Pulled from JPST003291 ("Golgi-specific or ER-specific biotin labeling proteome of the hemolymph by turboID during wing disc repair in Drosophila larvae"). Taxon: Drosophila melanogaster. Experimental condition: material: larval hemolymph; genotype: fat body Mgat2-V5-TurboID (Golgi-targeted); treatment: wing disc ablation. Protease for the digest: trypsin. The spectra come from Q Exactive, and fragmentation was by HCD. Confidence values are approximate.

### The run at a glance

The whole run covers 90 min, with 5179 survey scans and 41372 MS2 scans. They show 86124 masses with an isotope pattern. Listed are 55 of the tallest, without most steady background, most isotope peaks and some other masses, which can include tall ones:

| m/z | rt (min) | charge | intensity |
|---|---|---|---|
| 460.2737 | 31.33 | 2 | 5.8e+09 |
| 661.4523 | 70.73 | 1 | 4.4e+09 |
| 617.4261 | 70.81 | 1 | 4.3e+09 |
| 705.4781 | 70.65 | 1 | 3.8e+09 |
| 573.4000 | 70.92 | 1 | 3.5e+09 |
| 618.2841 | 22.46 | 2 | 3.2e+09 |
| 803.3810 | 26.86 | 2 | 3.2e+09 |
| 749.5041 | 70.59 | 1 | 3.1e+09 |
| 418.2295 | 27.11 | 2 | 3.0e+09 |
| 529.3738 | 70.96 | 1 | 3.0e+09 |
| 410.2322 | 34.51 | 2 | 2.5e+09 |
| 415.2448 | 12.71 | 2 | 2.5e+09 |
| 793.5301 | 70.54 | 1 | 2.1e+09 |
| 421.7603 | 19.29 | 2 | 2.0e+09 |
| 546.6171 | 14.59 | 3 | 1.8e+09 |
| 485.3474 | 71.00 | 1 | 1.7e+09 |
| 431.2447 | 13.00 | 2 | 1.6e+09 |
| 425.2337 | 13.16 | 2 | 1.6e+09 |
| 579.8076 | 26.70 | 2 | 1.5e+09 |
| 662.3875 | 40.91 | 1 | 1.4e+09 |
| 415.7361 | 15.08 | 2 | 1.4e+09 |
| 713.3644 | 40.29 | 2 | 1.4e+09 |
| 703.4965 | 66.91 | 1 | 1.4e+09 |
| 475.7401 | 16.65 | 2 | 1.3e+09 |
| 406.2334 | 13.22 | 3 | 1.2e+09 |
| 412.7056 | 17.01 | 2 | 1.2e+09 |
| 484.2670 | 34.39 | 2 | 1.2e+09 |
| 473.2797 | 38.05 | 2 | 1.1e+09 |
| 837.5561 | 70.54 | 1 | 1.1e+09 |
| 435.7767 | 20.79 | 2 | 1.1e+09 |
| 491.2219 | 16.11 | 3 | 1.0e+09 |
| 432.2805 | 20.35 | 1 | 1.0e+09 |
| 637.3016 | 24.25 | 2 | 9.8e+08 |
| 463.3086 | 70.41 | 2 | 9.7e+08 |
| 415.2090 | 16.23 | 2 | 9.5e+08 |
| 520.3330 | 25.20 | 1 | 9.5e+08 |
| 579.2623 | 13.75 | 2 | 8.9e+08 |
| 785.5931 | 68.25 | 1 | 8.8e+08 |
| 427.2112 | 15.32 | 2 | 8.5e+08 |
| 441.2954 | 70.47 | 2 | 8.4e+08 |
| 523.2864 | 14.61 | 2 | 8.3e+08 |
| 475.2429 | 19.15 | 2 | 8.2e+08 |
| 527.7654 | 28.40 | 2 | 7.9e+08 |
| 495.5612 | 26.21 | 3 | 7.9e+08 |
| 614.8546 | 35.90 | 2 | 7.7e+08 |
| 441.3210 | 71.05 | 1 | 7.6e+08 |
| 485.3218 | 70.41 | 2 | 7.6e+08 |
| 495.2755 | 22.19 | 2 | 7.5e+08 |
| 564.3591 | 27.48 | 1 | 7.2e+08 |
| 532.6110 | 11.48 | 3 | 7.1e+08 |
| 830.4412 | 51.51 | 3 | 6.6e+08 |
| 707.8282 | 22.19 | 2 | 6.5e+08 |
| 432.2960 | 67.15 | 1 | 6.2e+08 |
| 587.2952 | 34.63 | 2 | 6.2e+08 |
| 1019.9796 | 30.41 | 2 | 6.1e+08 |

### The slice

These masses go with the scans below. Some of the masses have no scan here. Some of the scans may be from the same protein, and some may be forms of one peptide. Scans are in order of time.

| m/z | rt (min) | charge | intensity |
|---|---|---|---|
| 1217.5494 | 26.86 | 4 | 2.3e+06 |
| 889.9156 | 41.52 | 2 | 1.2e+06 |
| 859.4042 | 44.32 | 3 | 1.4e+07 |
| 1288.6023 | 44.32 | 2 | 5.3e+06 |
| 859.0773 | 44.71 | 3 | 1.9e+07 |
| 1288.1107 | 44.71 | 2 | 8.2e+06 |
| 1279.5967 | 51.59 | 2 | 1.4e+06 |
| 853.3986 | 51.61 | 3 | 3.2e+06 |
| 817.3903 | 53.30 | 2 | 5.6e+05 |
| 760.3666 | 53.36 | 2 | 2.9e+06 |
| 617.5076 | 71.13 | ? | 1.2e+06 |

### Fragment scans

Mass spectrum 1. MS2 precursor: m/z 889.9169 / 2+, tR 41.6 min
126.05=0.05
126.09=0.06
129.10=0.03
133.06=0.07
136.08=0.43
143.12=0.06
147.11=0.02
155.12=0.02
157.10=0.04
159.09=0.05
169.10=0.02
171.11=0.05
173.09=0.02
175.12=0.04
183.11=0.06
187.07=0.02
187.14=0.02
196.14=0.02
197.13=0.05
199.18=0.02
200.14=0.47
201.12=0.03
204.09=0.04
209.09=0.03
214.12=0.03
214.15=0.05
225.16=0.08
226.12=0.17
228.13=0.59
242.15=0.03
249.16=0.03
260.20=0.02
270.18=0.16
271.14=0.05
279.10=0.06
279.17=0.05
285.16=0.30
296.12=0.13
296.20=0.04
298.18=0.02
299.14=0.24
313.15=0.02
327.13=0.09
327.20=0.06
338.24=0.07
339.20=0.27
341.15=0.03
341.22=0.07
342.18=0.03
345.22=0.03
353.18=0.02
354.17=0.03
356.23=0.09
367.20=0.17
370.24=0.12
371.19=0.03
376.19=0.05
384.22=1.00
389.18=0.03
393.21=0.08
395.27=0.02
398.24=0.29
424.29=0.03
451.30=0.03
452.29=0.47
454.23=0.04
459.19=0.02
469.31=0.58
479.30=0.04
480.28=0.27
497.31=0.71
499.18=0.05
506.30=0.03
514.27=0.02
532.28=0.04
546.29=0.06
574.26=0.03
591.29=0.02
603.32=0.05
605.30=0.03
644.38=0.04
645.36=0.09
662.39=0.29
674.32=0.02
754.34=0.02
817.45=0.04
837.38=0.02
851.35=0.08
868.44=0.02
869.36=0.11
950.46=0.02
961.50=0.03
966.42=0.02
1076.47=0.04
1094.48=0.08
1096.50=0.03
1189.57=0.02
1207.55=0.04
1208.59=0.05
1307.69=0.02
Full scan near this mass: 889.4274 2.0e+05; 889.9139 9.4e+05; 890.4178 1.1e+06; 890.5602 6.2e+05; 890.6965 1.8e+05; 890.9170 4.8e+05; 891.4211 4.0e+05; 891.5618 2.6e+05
Marked peaks:
* 133.06 = y1
* 296.12 = y2
* 459.19 = y3
* 242.15 = b2
* 371.19 = b3
* 754.34 = b6
* 869.36 = b7
* 966.42 = b8
* 1094.48 = b9
* 1207.55 = b10
* 279.10 = y2-NH3
* 353.18 = b3-H2O
* 354.17 = b3-NH3
* 574.26 = b5-NH3
* 851.35 = b7-H2O
* 1076.47 = b9-H2O
* 1189.57 = b10-H2O
* 214.15 = a2
* 136.08 = Y immonium
Peptide candidates: {"QIEYGYDPQLIYYN": "probable, 90%"}
Source protein: Larval serum protein 1 gamma chain (Lsp1gamma, P11997)

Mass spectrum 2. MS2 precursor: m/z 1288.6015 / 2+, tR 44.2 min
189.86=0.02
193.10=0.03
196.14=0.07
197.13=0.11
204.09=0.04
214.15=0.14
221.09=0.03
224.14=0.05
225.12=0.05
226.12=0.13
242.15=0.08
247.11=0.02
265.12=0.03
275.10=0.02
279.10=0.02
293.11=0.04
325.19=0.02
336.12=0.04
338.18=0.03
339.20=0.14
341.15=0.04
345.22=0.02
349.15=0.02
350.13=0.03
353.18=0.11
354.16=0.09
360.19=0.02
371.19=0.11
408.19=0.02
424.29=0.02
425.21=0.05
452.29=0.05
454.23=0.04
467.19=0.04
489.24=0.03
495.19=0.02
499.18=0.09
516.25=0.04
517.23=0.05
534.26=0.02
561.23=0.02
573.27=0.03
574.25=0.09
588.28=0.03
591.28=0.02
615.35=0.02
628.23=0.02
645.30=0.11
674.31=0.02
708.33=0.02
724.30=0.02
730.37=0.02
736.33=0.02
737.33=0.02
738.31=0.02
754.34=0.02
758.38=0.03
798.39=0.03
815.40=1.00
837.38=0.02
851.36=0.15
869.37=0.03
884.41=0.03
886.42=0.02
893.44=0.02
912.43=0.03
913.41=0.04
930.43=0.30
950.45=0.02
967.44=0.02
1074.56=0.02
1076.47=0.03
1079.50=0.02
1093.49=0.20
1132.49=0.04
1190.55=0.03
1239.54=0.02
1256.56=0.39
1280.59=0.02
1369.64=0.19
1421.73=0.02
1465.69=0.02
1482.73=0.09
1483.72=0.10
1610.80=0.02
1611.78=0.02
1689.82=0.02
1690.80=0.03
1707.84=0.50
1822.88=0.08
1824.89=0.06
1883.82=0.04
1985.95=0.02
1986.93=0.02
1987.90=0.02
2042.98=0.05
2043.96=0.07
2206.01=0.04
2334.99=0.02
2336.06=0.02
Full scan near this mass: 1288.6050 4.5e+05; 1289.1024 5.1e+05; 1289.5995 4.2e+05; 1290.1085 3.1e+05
Relative to scan 1, the neutral mass is about 797.37 Da heavier. The peaks in common include scan 1's b2, b3, b6 and b7. Moved by the same mass: that scan's y1 to 930.43 (y8 here), y2 to 1093.49 (y9 here), y3 to 1256.56 (y10 here).
Marked peaks:
* 338.18 = y2
* 425.21 = y3
* 588.28 = y4
* 645.30 = y5
* 758.38 = y6
* 815.40 = y7
* 930.43 = y8
* 1093.49 = y9
* 1256.56 = y10
* 1369.64 = y11
* 1482.73 = y12
* 1707.84 = y14
* 1822.88 = y15
* 2206.01 = y18
* 242.15 = b2
* 371.19 = b3
* 534.26 = b4
* 591.28 = b5
* 754.34 = b6
* 869.37 = b7
* 1483.72 = b12
* 408.19 = y3-NH3
* 912.43 = y8-H2O
* 913.41 = y8-NH3
* 1689.82 = y14-H2O
* 1690.80 = y14-NH3
* 224.14 = b2-H2O
* 225.12 = b2-NH3
* 353.18 = b3-H2O
* 354.16 = b3-NH3
* 516.25 = b4-H2O
* 517.23 = b4-NH3
* 573.27 = b5-H2O
* 574.25 = b5-NH3
* 736.33 = b6-H2O
* 851.36 = b7-H2O
* 1076.47 = b9-H2O
* 1465.69 = b12-H2O
* 214.15 = a2
* 193.10 = int YG-CO
* 221.09 = int YG
* 226.12 = int PQ
* 265.12 = int EY-CO
* 275.10 = int EY-H2O
* 279.10 = int YD
* 293.11 = int EY
* 336.12 = int GYD
* 339.20 = int PQL
* 341.15 = int DPQ
* 350.13 = int EYG
* 452.29 = int PQLI
* 454.23 = int DPQL
* 499.18 = int YGYD
* 615.35 = int PQLIY
Peptide candidates: {"QIEYGYDPQLIYYN[Deamidated]GIGYSYR": "confident, 99%"}
Source protein: Larval serum protein 1 gamma chain (Lsp1gamma, P11997)

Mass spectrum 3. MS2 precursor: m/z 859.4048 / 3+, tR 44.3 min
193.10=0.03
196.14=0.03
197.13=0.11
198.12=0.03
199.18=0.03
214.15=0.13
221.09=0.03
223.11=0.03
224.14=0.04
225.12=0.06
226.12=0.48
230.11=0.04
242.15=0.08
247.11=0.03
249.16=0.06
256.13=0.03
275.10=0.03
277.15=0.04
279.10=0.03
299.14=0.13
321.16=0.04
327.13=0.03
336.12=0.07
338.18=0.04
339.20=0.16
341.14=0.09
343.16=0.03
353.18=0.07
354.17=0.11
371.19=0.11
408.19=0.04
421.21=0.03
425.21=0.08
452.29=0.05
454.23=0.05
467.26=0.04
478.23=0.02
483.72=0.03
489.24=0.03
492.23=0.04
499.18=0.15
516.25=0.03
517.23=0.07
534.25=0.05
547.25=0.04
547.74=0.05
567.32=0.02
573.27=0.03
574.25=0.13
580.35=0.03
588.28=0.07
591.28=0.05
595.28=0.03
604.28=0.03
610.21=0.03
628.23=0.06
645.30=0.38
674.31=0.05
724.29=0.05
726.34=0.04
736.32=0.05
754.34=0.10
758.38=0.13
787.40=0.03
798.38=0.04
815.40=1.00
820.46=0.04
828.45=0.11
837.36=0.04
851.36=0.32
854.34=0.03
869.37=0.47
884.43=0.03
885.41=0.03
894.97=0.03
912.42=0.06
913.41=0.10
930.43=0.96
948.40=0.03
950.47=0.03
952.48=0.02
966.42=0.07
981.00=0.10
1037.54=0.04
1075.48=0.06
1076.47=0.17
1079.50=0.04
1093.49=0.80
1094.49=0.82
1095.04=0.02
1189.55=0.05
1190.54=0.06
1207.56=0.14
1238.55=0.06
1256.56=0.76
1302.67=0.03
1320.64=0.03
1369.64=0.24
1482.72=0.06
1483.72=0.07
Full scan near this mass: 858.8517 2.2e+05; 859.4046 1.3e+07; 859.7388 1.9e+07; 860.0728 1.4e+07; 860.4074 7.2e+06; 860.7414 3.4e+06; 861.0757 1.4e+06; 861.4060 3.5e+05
The same neutral mass as scan 2, at another charge and at about the same time. Recurring here: that scan's y5, y6, y7, y8, y9, y10, y11 and y12.
Marked peaks:
* 338.18 = y2
* 425.21 = y3
* 588.28 = y4
* 645.30 = y5
* 758.38 = y6
* 815.40 = y7
* 930.43 = y8
* 1093.49 = y9
* 547.25 = y9 2+
* 1256.56 = y10
* 1369.64 = y11
* 1482.72 = y12
* 242.15 = b2
* 371.19 = b3
* 534.25 = b4
* 591.28 = b5
* 754.34 = b6
* 869.37 = b7
* 966.42 = b8
* 1207.56 = b10
* 1320.64 = b11
* 321.16 = y2-NH3
* 408.19 = y3-NH3
* 798.38 = y7-NH3
* 912.42 = y8-H2O
* 913.41 = y8-NH3
* 1075.48 = y9-H2O
* 1238.55 = y10-H2O
* 224.14 = b2-H2O
* 225.12 = b2-NH3
* 353.18 = b3-H2O
* 354.17 = b3-NH3
* 516.25 = b4-H2O
* 517.23 = b4-NH3
* 573.27 = b5-H2O
* 574.25 = b5-NH3
* 851.36 = b7-H2O
* 948.40 = b8-H2O
* 1076.47 = b9-H2O
* 1189.55 = b10-H2O
* 1190.54 = b10-NH3
* 214.15 = a2
* 726.34 = a6
* 193.10 = int YG-CO
* 198.12 = int PQ-CO
* 221.09 = int YG
* 226.12 = int PQ
* 249.16 = int IY-CO
* 277.15 = int IY
* 279.10 = int YD
* 299.14 = int YY-CO
* 327.13 = int YY
* 336.12 = int GYD
* 339.20 = int PQL
* 341.14 = int DPQ
* 343.16 = int N[Deamidated]GIG
* 421.21 = int IGYS
* 452.29 = int PQLI
* 454.23 = int DPQL
* 499.18 = int YGYD
* 1094.49 = y9 M+1
* 1483.72 = y12 M+1
Peptide candidates: {"QIEYGYDPQLIYYN[Deamidated]GIGYSYR": "confident, 99%"}
Source protein: Larval serum protein 1 gamma chain (Lsp1gamma, P11997)

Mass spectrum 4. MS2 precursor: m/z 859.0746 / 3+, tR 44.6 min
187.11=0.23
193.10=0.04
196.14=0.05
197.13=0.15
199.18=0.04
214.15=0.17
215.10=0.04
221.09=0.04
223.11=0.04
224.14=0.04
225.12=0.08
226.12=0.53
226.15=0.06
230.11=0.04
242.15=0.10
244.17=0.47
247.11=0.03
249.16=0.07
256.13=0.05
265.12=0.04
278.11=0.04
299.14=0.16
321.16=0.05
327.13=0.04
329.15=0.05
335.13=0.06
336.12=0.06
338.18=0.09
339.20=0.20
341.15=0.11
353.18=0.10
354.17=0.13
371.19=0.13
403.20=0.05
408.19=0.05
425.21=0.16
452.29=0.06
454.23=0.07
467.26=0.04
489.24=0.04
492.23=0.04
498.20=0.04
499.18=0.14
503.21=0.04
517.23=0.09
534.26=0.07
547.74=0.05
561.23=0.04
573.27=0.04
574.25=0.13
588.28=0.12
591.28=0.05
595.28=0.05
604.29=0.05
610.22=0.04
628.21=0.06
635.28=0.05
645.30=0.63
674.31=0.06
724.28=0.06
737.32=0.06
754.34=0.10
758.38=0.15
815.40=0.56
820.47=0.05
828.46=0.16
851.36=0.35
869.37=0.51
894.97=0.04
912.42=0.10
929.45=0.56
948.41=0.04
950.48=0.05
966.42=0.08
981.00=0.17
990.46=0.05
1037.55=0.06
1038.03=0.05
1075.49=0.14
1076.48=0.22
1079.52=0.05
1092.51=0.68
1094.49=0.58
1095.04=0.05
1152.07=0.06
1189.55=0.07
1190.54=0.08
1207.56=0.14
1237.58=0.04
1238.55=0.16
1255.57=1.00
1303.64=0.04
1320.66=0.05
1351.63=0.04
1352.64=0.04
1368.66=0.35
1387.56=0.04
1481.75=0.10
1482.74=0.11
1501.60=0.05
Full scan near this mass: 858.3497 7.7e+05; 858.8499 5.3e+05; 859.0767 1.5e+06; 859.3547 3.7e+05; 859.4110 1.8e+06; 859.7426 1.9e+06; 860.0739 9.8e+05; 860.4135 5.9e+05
Relative to scan 2, the neutral mass is about 0.99 Da lighter. The peaks in common include that scan's b6, b7, y2, y3, y4, y5, y6 and y7. Shifted by that mass: that scan's y8 to 929.45, y9 to 1092.51, y10 to 1255.57, y11 to 1368.66, y12 to 1481.75.
Marked peaks:
* 338.18 = y2
* 425.21 = y3
* 588.28 = y4
* 645.30 = y5
* 758.38 = y6
* 815.40 = y7
* 929.45 = y8
* 1092.51 = y9
* 1255.57 = y10
* 1368.66 = y11
* 1481.75 = y12
* 242.15 = b2
* 371.19 = b3
* 534.26 = b4
* 591.28 = b5
* 754.34 = b6
* 869.37 = b7
* 966.42 = b8
* 1094.49 = b9
* 1207.56 = b10
* 1320.66 = b11
* 321.16 = y2-NH3
* 408.19 = y3-NH3
* 912.42 = y8-NH3
* 1075.49 = y9-NH3
* 1238.55 = y10-NH3
* 1351.63 = y11-NH3
* 224.14 = b2-H2O
* 225.12 = b2-NH3
* 353.18 = b3-H2O
* 354.17 = b3-NH3
* 517.23 = b4-NH3
* 573.27 = b5-H2O
* 574.25 = b5-NH3
* 737.32 = b6-NH3
* 851.36 = b7-H2O
* 948.41 = b8-H2O
* 1076.48 = b9-H2O
* 1189.55 = b10-H2O
* 1190.54 = b10-NH3
* 214.15 = a2
* 193.10 = int YG-CO
* 221.09 = int YG
* 226.12 = int PQ
* 278.11 = int YN
* 299.14 = int YY-CO
* 327.13 = int YY
* 335.13 = int YNG
* 336.12 = int GYD
* 339.20 = int PQL
* 341.15 = int DPQ
* 452.29 = int PQLI
* 454.23 = int DPQL
* 498.20 = int YYNG
* 499.18 = int YGYD
* 1352.64 = y11-NH3 M+1
* 1482.74 = y12 M+1
Peptide candidates: {"QIEYGYDPQLIYYNGIGYSYR": "confident, 99%"}
Source protein: Larval serum protein 1 gamma chain (Lsp1gamma, P11997)

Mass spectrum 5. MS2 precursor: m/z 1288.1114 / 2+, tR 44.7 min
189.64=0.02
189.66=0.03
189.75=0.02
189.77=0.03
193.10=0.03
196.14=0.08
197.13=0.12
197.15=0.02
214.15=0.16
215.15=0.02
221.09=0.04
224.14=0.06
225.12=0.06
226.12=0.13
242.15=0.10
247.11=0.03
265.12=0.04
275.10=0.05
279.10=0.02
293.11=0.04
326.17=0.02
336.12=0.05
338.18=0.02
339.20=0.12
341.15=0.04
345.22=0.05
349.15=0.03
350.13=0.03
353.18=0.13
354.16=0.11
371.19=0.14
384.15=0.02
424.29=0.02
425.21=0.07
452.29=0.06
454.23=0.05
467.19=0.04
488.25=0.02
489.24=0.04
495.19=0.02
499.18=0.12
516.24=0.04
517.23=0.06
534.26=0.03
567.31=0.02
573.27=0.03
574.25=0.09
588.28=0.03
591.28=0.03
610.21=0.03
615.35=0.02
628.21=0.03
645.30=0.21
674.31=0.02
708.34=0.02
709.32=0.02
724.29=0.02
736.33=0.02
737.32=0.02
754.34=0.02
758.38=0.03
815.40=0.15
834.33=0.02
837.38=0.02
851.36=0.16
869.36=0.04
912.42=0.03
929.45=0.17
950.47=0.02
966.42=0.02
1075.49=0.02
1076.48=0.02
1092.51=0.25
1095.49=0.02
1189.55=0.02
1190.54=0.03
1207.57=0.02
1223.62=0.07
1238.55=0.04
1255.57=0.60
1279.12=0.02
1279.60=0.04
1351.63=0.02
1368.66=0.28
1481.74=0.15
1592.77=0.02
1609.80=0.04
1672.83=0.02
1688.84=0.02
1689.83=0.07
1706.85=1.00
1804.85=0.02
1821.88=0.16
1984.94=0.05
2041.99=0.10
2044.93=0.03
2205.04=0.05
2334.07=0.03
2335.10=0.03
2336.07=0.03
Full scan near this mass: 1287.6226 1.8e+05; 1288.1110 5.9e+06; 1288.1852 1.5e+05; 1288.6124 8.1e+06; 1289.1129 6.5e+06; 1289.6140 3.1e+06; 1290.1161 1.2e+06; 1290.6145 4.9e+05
Same neutral mass as scan 4, at another charge and at about the same time. Recurring here: that scan's y5, y6, y7, y8, y9, y10, y11 and y12.
Marked peaks:
* 338.18 = y2
* 425.21 = y3
* 588.28 = y4
* 645.30 = y5
* 758.38 = y6
* 815.40 = y7
* 929.45 = y8
* 1092.51 = y9
* 1255.57 = y10
* 1368.66 = y11
* 1481.74 = y12
* 1609.80 = y13
* 1706.85 = y14
* 1821.88 = y15
* 1984.94 = y16
* 2205.04 = y18
* 2334.07 = y19
* 242.15 = b2
* 371.19 = b3
* 534.26 = b4
* 591.28 = b5
* 754.34 = b6
* 869.36 = b7
* 966.42 = b8
* 912.42 = y8-NH3
* 1075.49 = y9-NH3
* 1238.55 = y10-NH3
* 1351.63 = y11-NH3
* 1592.77 = y13-NH3
* 1688.84 = y14-H2O
* 1689.83 = y14-NH3
* 1804.85 = y15-NH3
* 224.14 = b2-H2O
* 225.12 = b2-NH3
* 353.18 = b3-H2O
* 354.16 = b3-NH3
* 516.24 = b4-H2O
* 517.23 = b4-NH3
* 573.27 = b5-H2O
* 574.25 = b5-NH3
* 736.33 = b6-H2O
* 737.32 = b6-NH3
* 851.36 = b7-H2O
* 1189.55 = b10-H2O
* 1190.54 = b10-NH3
* 214.15 = a2
* 1279.12 = parent-H2O 2+
* 1279.60 = parent-NH3 2+
* 193.10 = int YG-CO
* 221.09 = int YG
* 226.12 = int PQ
* 265.12 = int EY-CO
* 275.10 = int EY-H2O
* 279.10 = int YD
* 293.11 = int EY
* 336.12 = int GYD
* 339.20 = int PQL
* 341.15 = int DPQ
* 350.13 = int EYG
* 384.15 = int YGY
* 452.29 = int PQLI
* 454.23 = int DPQL
* 499.18 = int YGYD
* 615.35 = int PQLIY
Peptide candidates: {"QIEYGYDPQLIYYNGIGYSYR": "confident, 99%"}
Source protein: Larval serum protein 1 gamma chain (Lsp1gamma, P11997)

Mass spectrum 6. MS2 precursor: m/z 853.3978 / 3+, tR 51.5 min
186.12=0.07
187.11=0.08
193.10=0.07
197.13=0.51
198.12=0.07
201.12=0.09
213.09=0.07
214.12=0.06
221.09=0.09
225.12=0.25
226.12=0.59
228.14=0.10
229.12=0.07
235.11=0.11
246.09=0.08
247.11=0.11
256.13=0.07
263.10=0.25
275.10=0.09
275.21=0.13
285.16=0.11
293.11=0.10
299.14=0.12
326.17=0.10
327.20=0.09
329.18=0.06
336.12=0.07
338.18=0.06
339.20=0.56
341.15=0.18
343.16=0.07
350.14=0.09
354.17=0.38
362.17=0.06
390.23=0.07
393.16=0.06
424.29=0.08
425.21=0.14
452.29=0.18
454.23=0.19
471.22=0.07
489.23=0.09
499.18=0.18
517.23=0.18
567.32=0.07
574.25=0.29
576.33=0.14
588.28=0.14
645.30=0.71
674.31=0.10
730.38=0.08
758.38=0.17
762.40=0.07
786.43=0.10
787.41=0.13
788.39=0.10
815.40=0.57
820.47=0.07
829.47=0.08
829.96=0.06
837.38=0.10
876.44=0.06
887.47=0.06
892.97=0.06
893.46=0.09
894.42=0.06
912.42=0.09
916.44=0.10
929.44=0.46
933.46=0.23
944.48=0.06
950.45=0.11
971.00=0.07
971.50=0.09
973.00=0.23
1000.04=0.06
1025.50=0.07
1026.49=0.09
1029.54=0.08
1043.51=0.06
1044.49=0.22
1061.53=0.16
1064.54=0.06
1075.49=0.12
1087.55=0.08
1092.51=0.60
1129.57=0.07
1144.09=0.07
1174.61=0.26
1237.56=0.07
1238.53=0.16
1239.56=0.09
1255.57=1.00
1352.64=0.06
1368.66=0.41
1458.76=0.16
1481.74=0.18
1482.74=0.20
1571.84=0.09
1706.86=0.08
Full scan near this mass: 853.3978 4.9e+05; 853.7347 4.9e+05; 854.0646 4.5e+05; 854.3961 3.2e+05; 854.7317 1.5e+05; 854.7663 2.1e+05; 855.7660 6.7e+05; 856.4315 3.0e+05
Against scan 4, the neutral mass is about 17.03 Da lighter. Shared peaks include scan 4's y5, y6, y7, y8, y9, y10, y11 and y12. Shifted by that mass: that scan's b2 to 225.12, b3 to 354.17, b4 to 517.23, b5 to 574.25.
Marked peaks:
* 338.18 = y2
* 425.21 = y3
* 588.28 = y4
* 645.30 = y5
* 758.38 = y6
* 815.40 = y7
* 929.44 = y8
* 1092.51 = y9
* 1255.57 = y10
* 1368.66 = y11
* 1481.74 = y12
* 1706.86 = y14
* 225.12 = b2
* 354.17 = b3
* 517.23 = b4
* 574.25 = b5
* 912.42 = y8-NH3
* 1075.49 = y9-NH3
* 1237.56 = y10-H2O
* 197.13 = a2
* 326.17 = a3
* 489.23 = a4
* 193.10 = int YG-CO
* 198.12 = int PQ-CO
* 213.09 = int DP
* 221.09 = int YG
* 226.12 = int PQ
* 228.14 = int GIG
* 275.10 = int EY-H2O
* 285.16 = int NGI
* 293.11 = int EY
* 336.12 = int GYD
* 339.20 = int PQL
* 341.15 = int DPQ
* 350.14 = int EYG
* 452.29 = int PQLI
* 454.23 = int DPQL
* 499.18 = int YGYD
* 1482.74 = y12 M+1
Peptide candidates: {"[Gln->pyro-Glu]-QIEYGYDPQLIYYNGIGYSYR": "confident, 99%"}
Source protein: Larval serum protein 1 gamma chain (Lsp1gamma, P11997)

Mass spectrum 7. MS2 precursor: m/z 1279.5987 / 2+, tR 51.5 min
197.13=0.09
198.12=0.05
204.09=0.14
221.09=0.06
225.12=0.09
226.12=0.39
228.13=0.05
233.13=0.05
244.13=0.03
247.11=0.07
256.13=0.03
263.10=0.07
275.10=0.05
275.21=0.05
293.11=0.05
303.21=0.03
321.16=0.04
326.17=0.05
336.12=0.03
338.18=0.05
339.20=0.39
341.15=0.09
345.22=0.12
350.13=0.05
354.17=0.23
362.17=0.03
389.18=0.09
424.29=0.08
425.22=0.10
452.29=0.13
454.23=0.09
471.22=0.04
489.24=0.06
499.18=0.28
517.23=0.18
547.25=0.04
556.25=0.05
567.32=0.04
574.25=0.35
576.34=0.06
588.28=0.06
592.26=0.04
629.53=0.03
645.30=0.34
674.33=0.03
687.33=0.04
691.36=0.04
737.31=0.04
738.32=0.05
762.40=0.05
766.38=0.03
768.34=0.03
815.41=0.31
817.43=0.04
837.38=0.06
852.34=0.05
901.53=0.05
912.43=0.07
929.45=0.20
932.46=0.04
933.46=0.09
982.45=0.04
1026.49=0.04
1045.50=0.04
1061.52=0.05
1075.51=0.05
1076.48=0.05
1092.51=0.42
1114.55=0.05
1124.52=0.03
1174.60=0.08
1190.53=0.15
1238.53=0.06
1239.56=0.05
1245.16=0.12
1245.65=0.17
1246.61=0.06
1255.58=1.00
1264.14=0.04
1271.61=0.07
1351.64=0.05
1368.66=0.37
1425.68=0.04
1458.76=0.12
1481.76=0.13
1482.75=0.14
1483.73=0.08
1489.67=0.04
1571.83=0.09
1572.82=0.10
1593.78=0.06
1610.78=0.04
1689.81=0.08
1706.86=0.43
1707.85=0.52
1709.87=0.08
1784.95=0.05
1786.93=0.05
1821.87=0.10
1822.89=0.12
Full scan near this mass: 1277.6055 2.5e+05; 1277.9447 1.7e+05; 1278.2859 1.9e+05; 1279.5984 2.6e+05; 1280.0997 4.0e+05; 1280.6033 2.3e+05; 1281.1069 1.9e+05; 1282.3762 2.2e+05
The same neutral mass as scan 6, in a different charge state and at about the same time. Shared peaks include that scan's y5, y7, y8, y9, y10, y11, y12 and y14.
Marked peaks:
* 338.18 = y2
* 425.22 = y3
* 588.28 = y4
* 645.30 = y5
* 815.41 = y7
* 929.45 = y8
* 1092.51 = y9
* 1255.58 = y10
* 1368.66 = y11
* 1481.76 = y12
* 1706.86 = y14
* 225.12 = b2
* 354.17 = b3
* 517.23 = b4
* 574.25 = b5
* 852.34 = b7
* 1190.53 = b10
* 321.16 = y2-NH3
* 1351.64 = y11-NH3
* 197.13 = a2
* 326.17 = a3
* 198.12 = int PQ-CO
* 221.09 = int YG
* 226.12 = int PQ
* 228.13 = int GIG
* 275.10 = int EY-H2O
* 293.11 = int EY
* 336.12 = int GYD
* 339.20 = int PQL
* 341.15 = int DPQ
* 350.13 = int EYG
* 452.29 = int PQLI
* 454.23 = int DPQL
* 499.18 = int YGYD
* 1482.75 = y12 M+1
* 1707.85 = y14 M+1
Peptide candidates: {"[Gln->pyro-Glu]-QIEYGYDPQLIYYNGIGYSYR": "confident, 99%"}
Source protein: Larval serum protein 1 gamma chain (Lsp1gamma, P11997)

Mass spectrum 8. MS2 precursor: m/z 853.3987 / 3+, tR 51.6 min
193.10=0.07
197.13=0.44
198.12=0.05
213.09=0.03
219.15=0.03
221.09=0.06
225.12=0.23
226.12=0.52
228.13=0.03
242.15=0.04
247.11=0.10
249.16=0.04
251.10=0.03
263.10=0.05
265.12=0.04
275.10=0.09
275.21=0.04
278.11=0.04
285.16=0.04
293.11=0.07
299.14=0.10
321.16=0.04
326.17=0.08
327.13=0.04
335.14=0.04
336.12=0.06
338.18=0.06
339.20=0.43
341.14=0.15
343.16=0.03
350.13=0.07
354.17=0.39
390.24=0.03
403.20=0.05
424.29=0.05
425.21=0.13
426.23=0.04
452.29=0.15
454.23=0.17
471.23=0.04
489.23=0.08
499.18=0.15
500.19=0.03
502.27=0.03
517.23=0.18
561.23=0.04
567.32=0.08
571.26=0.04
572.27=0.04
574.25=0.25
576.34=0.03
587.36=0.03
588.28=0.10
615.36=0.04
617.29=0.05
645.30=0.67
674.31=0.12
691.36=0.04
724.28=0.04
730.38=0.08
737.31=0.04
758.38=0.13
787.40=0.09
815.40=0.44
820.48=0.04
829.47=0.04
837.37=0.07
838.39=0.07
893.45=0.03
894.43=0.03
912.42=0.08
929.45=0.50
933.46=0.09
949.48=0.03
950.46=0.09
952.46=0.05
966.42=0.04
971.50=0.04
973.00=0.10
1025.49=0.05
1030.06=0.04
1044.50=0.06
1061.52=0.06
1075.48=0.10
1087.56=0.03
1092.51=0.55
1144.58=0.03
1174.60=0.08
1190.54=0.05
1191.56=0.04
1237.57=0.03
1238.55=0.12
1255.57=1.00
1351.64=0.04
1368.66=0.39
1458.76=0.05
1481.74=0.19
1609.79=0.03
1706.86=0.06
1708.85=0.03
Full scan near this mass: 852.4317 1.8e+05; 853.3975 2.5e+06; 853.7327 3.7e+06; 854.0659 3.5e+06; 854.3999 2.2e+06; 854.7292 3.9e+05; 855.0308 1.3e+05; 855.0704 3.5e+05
The same precursor as scan 6 and at about the same time. The peaks in common include that scan's y6, y7, y8, y9, y10, y11, y12 and y14.
Marked peaks:
* 338.18 = y2
* 425.21 = y3
* 588.28 = y4
* 645.30 = y5
* 758.38 = y6
* 815.40 = y7
* 929.45 = y8
* 1092.51 = y9
* 1255.57 = y10
* 1368.66 = y11
* 1481.74 = y12
* 1609.79 = y13
* 1706.86 = y14
* 225.12 = b2
* 354.17 = b3
* 517.23 = b4
* 574.25 = b5
* 737.31 = b6
* 1190.54 = b10
* 321.16 = y2-NH3
* 912.42 = y8-NH3
* 1075.48 = y9-NH3
* 1237.57 = y10-H2O
* 1238.55 = y10-NH3
* 1351.64 = y11-NH3
* 197.13 = a2
* 326.17 = a3
* 489.23 = a4
* 193.10 = int YG-CO
* 198.12 = int PQ-CO
* 213.09 = int DP
* 221.09 = int YG
* 226.12 = int PQ
* 228.13 = int GIG
* 242.15 = int QL
* 251.10 = int YS
* 265.12 = int EY-CO
* 275.10 = int EY-H2O
* 278.11 = int YN
* 285.16 = int NGI
* 293.11 = int EY
* 299.14 = int YY-CO
* 327.13 = int YY
* 335.14 = int YNG
* 336.12 = int GYD
* 339.20 = int PQL
* 341.14 = int DPQ
* 350.13 = int EYG
* 390.24 = int LIY
* 452.29 = int PQLI
* 454.23 = int DPQL
* 499.18 = int YGYD
Peptide candidates: {"[Gln->pyro-Glu]-QIEYGYDPQLIYYNGIGYSYR": "confident, 99%"}
Source protein: Larval serum protein 1 gamma chain (Lsp1gamma, P11997)

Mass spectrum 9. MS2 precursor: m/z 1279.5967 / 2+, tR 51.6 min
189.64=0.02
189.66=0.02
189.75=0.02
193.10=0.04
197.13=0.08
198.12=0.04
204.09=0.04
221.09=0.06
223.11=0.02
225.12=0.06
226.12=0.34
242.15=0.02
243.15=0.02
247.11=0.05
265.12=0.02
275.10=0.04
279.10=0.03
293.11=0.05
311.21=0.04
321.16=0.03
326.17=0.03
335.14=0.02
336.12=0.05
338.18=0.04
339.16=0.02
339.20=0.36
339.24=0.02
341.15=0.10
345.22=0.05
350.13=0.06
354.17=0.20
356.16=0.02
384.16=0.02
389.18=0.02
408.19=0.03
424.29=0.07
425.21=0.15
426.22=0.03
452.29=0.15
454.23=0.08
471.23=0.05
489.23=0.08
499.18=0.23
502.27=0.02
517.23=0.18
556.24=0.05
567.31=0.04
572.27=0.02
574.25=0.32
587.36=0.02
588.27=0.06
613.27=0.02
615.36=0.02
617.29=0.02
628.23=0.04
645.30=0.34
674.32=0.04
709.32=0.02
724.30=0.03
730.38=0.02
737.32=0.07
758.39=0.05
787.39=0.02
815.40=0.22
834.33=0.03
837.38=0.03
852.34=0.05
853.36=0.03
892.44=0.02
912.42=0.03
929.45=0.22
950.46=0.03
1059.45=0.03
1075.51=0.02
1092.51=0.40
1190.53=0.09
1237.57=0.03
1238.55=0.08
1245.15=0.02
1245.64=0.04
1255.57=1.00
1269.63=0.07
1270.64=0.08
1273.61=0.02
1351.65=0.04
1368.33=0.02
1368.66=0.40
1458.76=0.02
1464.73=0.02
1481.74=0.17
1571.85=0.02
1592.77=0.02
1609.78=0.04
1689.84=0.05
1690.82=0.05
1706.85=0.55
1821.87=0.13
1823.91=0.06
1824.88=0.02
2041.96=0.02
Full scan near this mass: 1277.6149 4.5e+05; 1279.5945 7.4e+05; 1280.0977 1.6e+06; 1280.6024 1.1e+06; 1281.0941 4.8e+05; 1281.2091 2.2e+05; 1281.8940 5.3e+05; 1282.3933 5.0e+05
The same precursor as scan 7 and at about the same time. The peaks in common include scan 7's y5, y7, y8, y9, y10, y11, y12 and y14.
Marked peaks:
* 338.18 = y2
* 425.21 = y3
* 588.27 = y4
* 645.30 = y5
* 758.39 = y6
* 815.40 = y7
* 929.45 = y8
* 1092.51 = y9
* 1255.57 = y10
* 1368.66 = y11
* 1481.74 = y12
* 1706.85 = y14
* 1821.87 = y15
* 2041.96 = y17
* 225.12 = b2
* 354.17 = b3
* 517.23 = b4
* 574.25 = b5
* 737.32 = b6
* 852.34 = b7
* 1190.53 = b10
* 321.16 = y2-NH3
* 408.19 = y3-NH3
* 912.42 = y8-NH3
* 1237.57 = y10-H2O
* 1238.55 = y10-NH3
* 1464.73 = y12-NH3
* 1592.77 = y13-NH3
* 1689.84 = y14-NH3
* 556.24 = b5-H2O
* 834.33 = b7-H2O
* 1059.45 = b9-H2O
* 197.13 = a2
* 326.17 = a3
* 489.23 = a4
* 193.10 = int YG-CO
* 198.12 = int PQ-CO
* 221.09 = int YG
* 226.12 = int PQ
* 242.15 = int QL
* 265.12 = int EY-CO
* 275.10 = int EY-H2O
* 279.10 = int YD
* 293.11 = int EY
* 335.14 = int YNG
* 336.12 = int GYD
* 339.20 = int PQL
* 341.15 = int DPQ
* 350.13 = int EYG
* 384.16 = int YGY
* 452.29 = int PQLI
* 454.23 = int DPQL
* 499.18 = int YGYD
Peptide candidates: {"[Gln->pyro-Glu]-QIEYGYDPQLIYYNGIGYSYR": "confident, 99%"}
Source protein: Larval serum protein 1 gamma chain (Lsp1gamma, P11997)

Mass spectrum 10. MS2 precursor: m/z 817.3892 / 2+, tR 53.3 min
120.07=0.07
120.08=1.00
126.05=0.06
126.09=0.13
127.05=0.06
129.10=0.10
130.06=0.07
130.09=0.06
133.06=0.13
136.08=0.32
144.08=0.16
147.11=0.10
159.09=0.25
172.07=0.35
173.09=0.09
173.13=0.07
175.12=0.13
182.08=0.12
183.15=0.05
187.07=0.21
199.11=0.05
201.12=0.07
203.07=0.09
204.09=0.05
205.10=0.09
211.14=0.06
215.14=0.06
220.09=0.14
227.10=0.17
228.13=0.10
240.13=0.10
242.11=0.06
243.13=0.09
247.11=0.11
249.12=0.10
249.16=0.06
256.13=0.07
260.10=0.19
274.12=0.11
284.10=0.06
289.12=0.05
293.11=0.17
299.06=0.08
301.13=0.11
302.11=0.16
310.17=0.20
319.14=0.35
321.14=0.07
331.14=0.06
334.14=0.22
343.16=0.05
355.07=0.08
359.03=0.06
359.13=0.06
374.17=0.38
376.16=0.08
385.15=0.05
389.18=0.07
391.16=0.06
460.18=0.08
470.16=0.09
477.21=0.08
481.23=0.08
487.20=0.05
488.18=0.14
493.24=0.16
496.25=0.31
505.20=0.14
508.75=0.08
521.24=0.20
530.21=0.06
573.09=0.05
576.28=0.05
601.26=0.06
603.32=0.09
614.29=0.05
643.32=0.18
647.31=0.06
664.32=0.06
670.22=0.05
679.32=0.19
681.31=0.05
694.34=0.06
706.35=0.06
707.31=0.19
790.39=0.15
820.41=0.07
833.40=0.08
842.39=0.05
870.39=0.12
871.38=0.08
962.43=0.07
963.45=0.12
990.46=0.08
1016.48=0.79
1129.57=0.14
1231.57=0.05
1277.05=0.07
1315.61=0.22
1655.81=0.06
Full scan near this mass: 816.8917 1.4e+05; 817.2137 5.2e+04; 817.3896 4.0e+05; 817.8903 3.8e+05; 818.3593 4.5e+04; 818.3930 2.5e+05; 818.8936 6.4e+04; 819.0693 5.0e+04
Marked peaks:
* 147.11 = y1
* 310.17 = y2
* 496.25 = y3
* 643.32 = y4
* 790.39 = y5
* 1016.48 = y7
* 508.75 = y7 2+
* 1129.57 = y8
* 1315.61 = y10
* 172.07 = b2
* 319.14 = b3
* 376.16 = b4
* 505.20 = b5
* 129.10 = y1-H2O
* 130.09 = y1-NH3
* 301.13 = b3-H2O
* 302.11 = b3-NH3
* 359.13 = b4-NH3
* 487.20 = b5-H2O
* 488.18 = b5-NH3
* 601.26 = b6-NH3
* 144.08 = a2
* 477.21 = a5
* 183.15 = int IP-CO
* 187.07 = int GE
* 199.11 = int PE-CO
* 205.10 = int GF
* 211.14 = int IP
* 215.14 = int EI-CO
* 227.10 = int PE
* 243.13 = int EI
* 334.14 = int FGE
* 374.17 = int PEF
* 521.24 = int PEFF
* 707.31 = int PEFFW
* 120.08 = F immonium
* 136.08 = Y immonium
* 159.09 = W immonium
Peptide candidates: {"NGFGEIPEFFWYK": "confident, 99%"}
Source protein: Larval serum protein 1 gamma chain (Lsp1gamma, P11997)

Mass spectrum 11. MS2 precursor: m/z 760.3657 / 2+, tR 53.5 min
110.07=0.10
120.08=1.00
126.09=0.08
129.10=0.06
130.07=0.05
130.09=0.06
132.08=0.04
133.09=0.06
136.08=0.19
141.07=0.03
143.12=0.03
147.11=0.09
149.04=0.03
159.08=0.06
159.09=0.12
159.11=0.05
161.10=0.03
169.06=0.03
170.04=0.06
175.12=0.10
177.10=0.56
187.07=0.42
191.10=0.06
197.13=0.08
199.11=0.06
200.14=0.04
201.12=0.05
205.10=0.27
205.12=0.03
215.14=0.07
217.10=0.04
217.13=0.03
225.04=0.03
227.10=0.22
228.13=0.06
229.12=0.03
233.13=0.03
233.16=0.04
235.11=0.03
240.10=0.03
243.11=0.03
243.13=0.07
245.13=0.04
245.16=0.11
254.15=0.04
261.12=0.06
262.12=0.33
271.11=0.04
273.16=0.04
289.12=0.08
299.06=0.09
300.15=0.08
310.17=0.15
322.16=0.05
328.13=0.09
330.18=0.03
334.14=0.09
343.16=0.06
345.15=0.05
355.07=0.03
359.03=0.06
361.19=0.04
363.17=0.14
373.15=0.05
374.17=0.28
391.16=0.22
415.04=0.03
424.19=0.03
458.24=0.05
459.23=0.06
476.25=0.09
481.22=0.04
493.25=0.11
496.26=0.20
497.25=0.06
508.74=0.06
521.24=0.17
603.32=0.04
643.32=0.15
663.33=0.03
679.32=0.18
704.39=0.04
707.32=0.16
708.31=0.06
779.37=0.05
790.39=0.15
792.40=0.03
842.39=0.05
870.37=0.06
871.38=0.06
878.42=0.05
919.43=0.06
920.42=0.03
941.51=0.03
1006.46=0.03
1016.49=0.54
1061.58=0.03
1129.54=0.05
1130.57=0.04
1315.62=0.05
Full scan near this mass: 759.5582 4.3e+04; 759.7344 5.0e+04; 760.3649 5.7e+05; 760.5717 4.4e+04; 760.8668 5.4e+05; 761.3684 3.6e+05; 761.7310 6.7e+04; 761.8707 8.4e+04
Relative to scan 10, this peptide measures about 114.05 Da lighter. Recurring here: that scan's y1, y2, y3, y4, y5, y7, y7 2+ and y10. Moved by the same mass: that scan's b3 to 205.10 (b2 here), b4 to 262.12 (b3 here), b5 to 391.16 (b4 here).
Marked peaks:
* 147.11 = y1
* 310.17 = y2
* 496.26 = y3
* 643.32 = y4
* 790.39 = y5
* 919.43 = y6
* 1016.49 = y7
* 508.74 = y7 2+
* 1315.62 = y10
* 205.10 = b2
* 262.12 = b3
* 391.16 = b4
* 129.10 = y1-H2O
* 130.09 = y1-NH3
* 373.15 = b4-H2O
* 1006.46 = b9-H2O
* 177.10 = a2
* 363.17 = a4
* 159.08 = int GE-CO
* 169.06 = int GE-H2O
* 187.07 = int GE
* 199.11 = int PE-CO
* 215.14 = int EI-CO
* 227.10 = int PE
* 243.13 = int EI
* 300.15 = int GEI
* 374.17 = int PEF
* 424.19 = int EFF
* 481.22 = int FFW
* 521.24 = int PEFF
* 707.32 = int PEFFW
* 120.08 = F immonium
* 136.08 = Y immonium
* 159.09 = W immonium
Peptide candidates: {"GFGEIPEFFWYK": "confident, 99%"}
Source protein: Larval serum protein 1 gamma chain (Lsp1gamma, P11997)

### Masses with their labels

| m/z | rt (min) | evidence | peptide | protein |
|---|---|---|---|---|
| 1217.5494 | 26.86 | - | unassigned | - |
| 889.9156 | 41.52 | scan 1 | QIEYGYDPQLIYYN | Lsp1gamma |
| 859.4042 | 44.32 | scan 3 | QIEYGYDPQLIYYN[Deamidated]GIGYSYR | Lsp1gamma |
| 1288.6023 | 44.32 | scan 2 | QIEYGYDPQLIYYN[Deamidated]GIGYSYR | Lsp1gamma |
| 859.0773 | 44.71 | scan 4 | QIEYGYDPQLIYYNGIGYSYR | Lsp1gamma |
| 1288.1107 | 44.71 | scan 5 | QIEYGYDPQLIYYNGIGYSYR | Lsp1gamma |
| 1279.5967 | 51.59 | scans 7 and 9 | [Gln->pyro-Glu]-QIEYGYDPQLIYYNGIGYSYR | Lsp1gamma |
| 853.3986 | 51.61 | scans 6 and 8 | [Gln->pyro-Glu]-QIEYGYDPQLIYYNGIGYSYR | Lsp1gamma |
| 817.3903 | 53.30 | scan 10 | NGFGEIPEFFWYK | Lsp1gamma |
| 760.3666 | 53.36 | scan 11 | GFGEIPEFFWYK | Lsp1gamma |
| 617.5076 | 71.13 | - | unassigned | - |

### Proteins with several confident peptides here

- Scans 1, 2, 3, 4, 5, 6, 7, 8, 9, 10 and 11: 4 peptides of Larval serum protein 1 gamma chain (Lsp1gamma, P11997). These scans cover residues 339-372 of its 772 residues.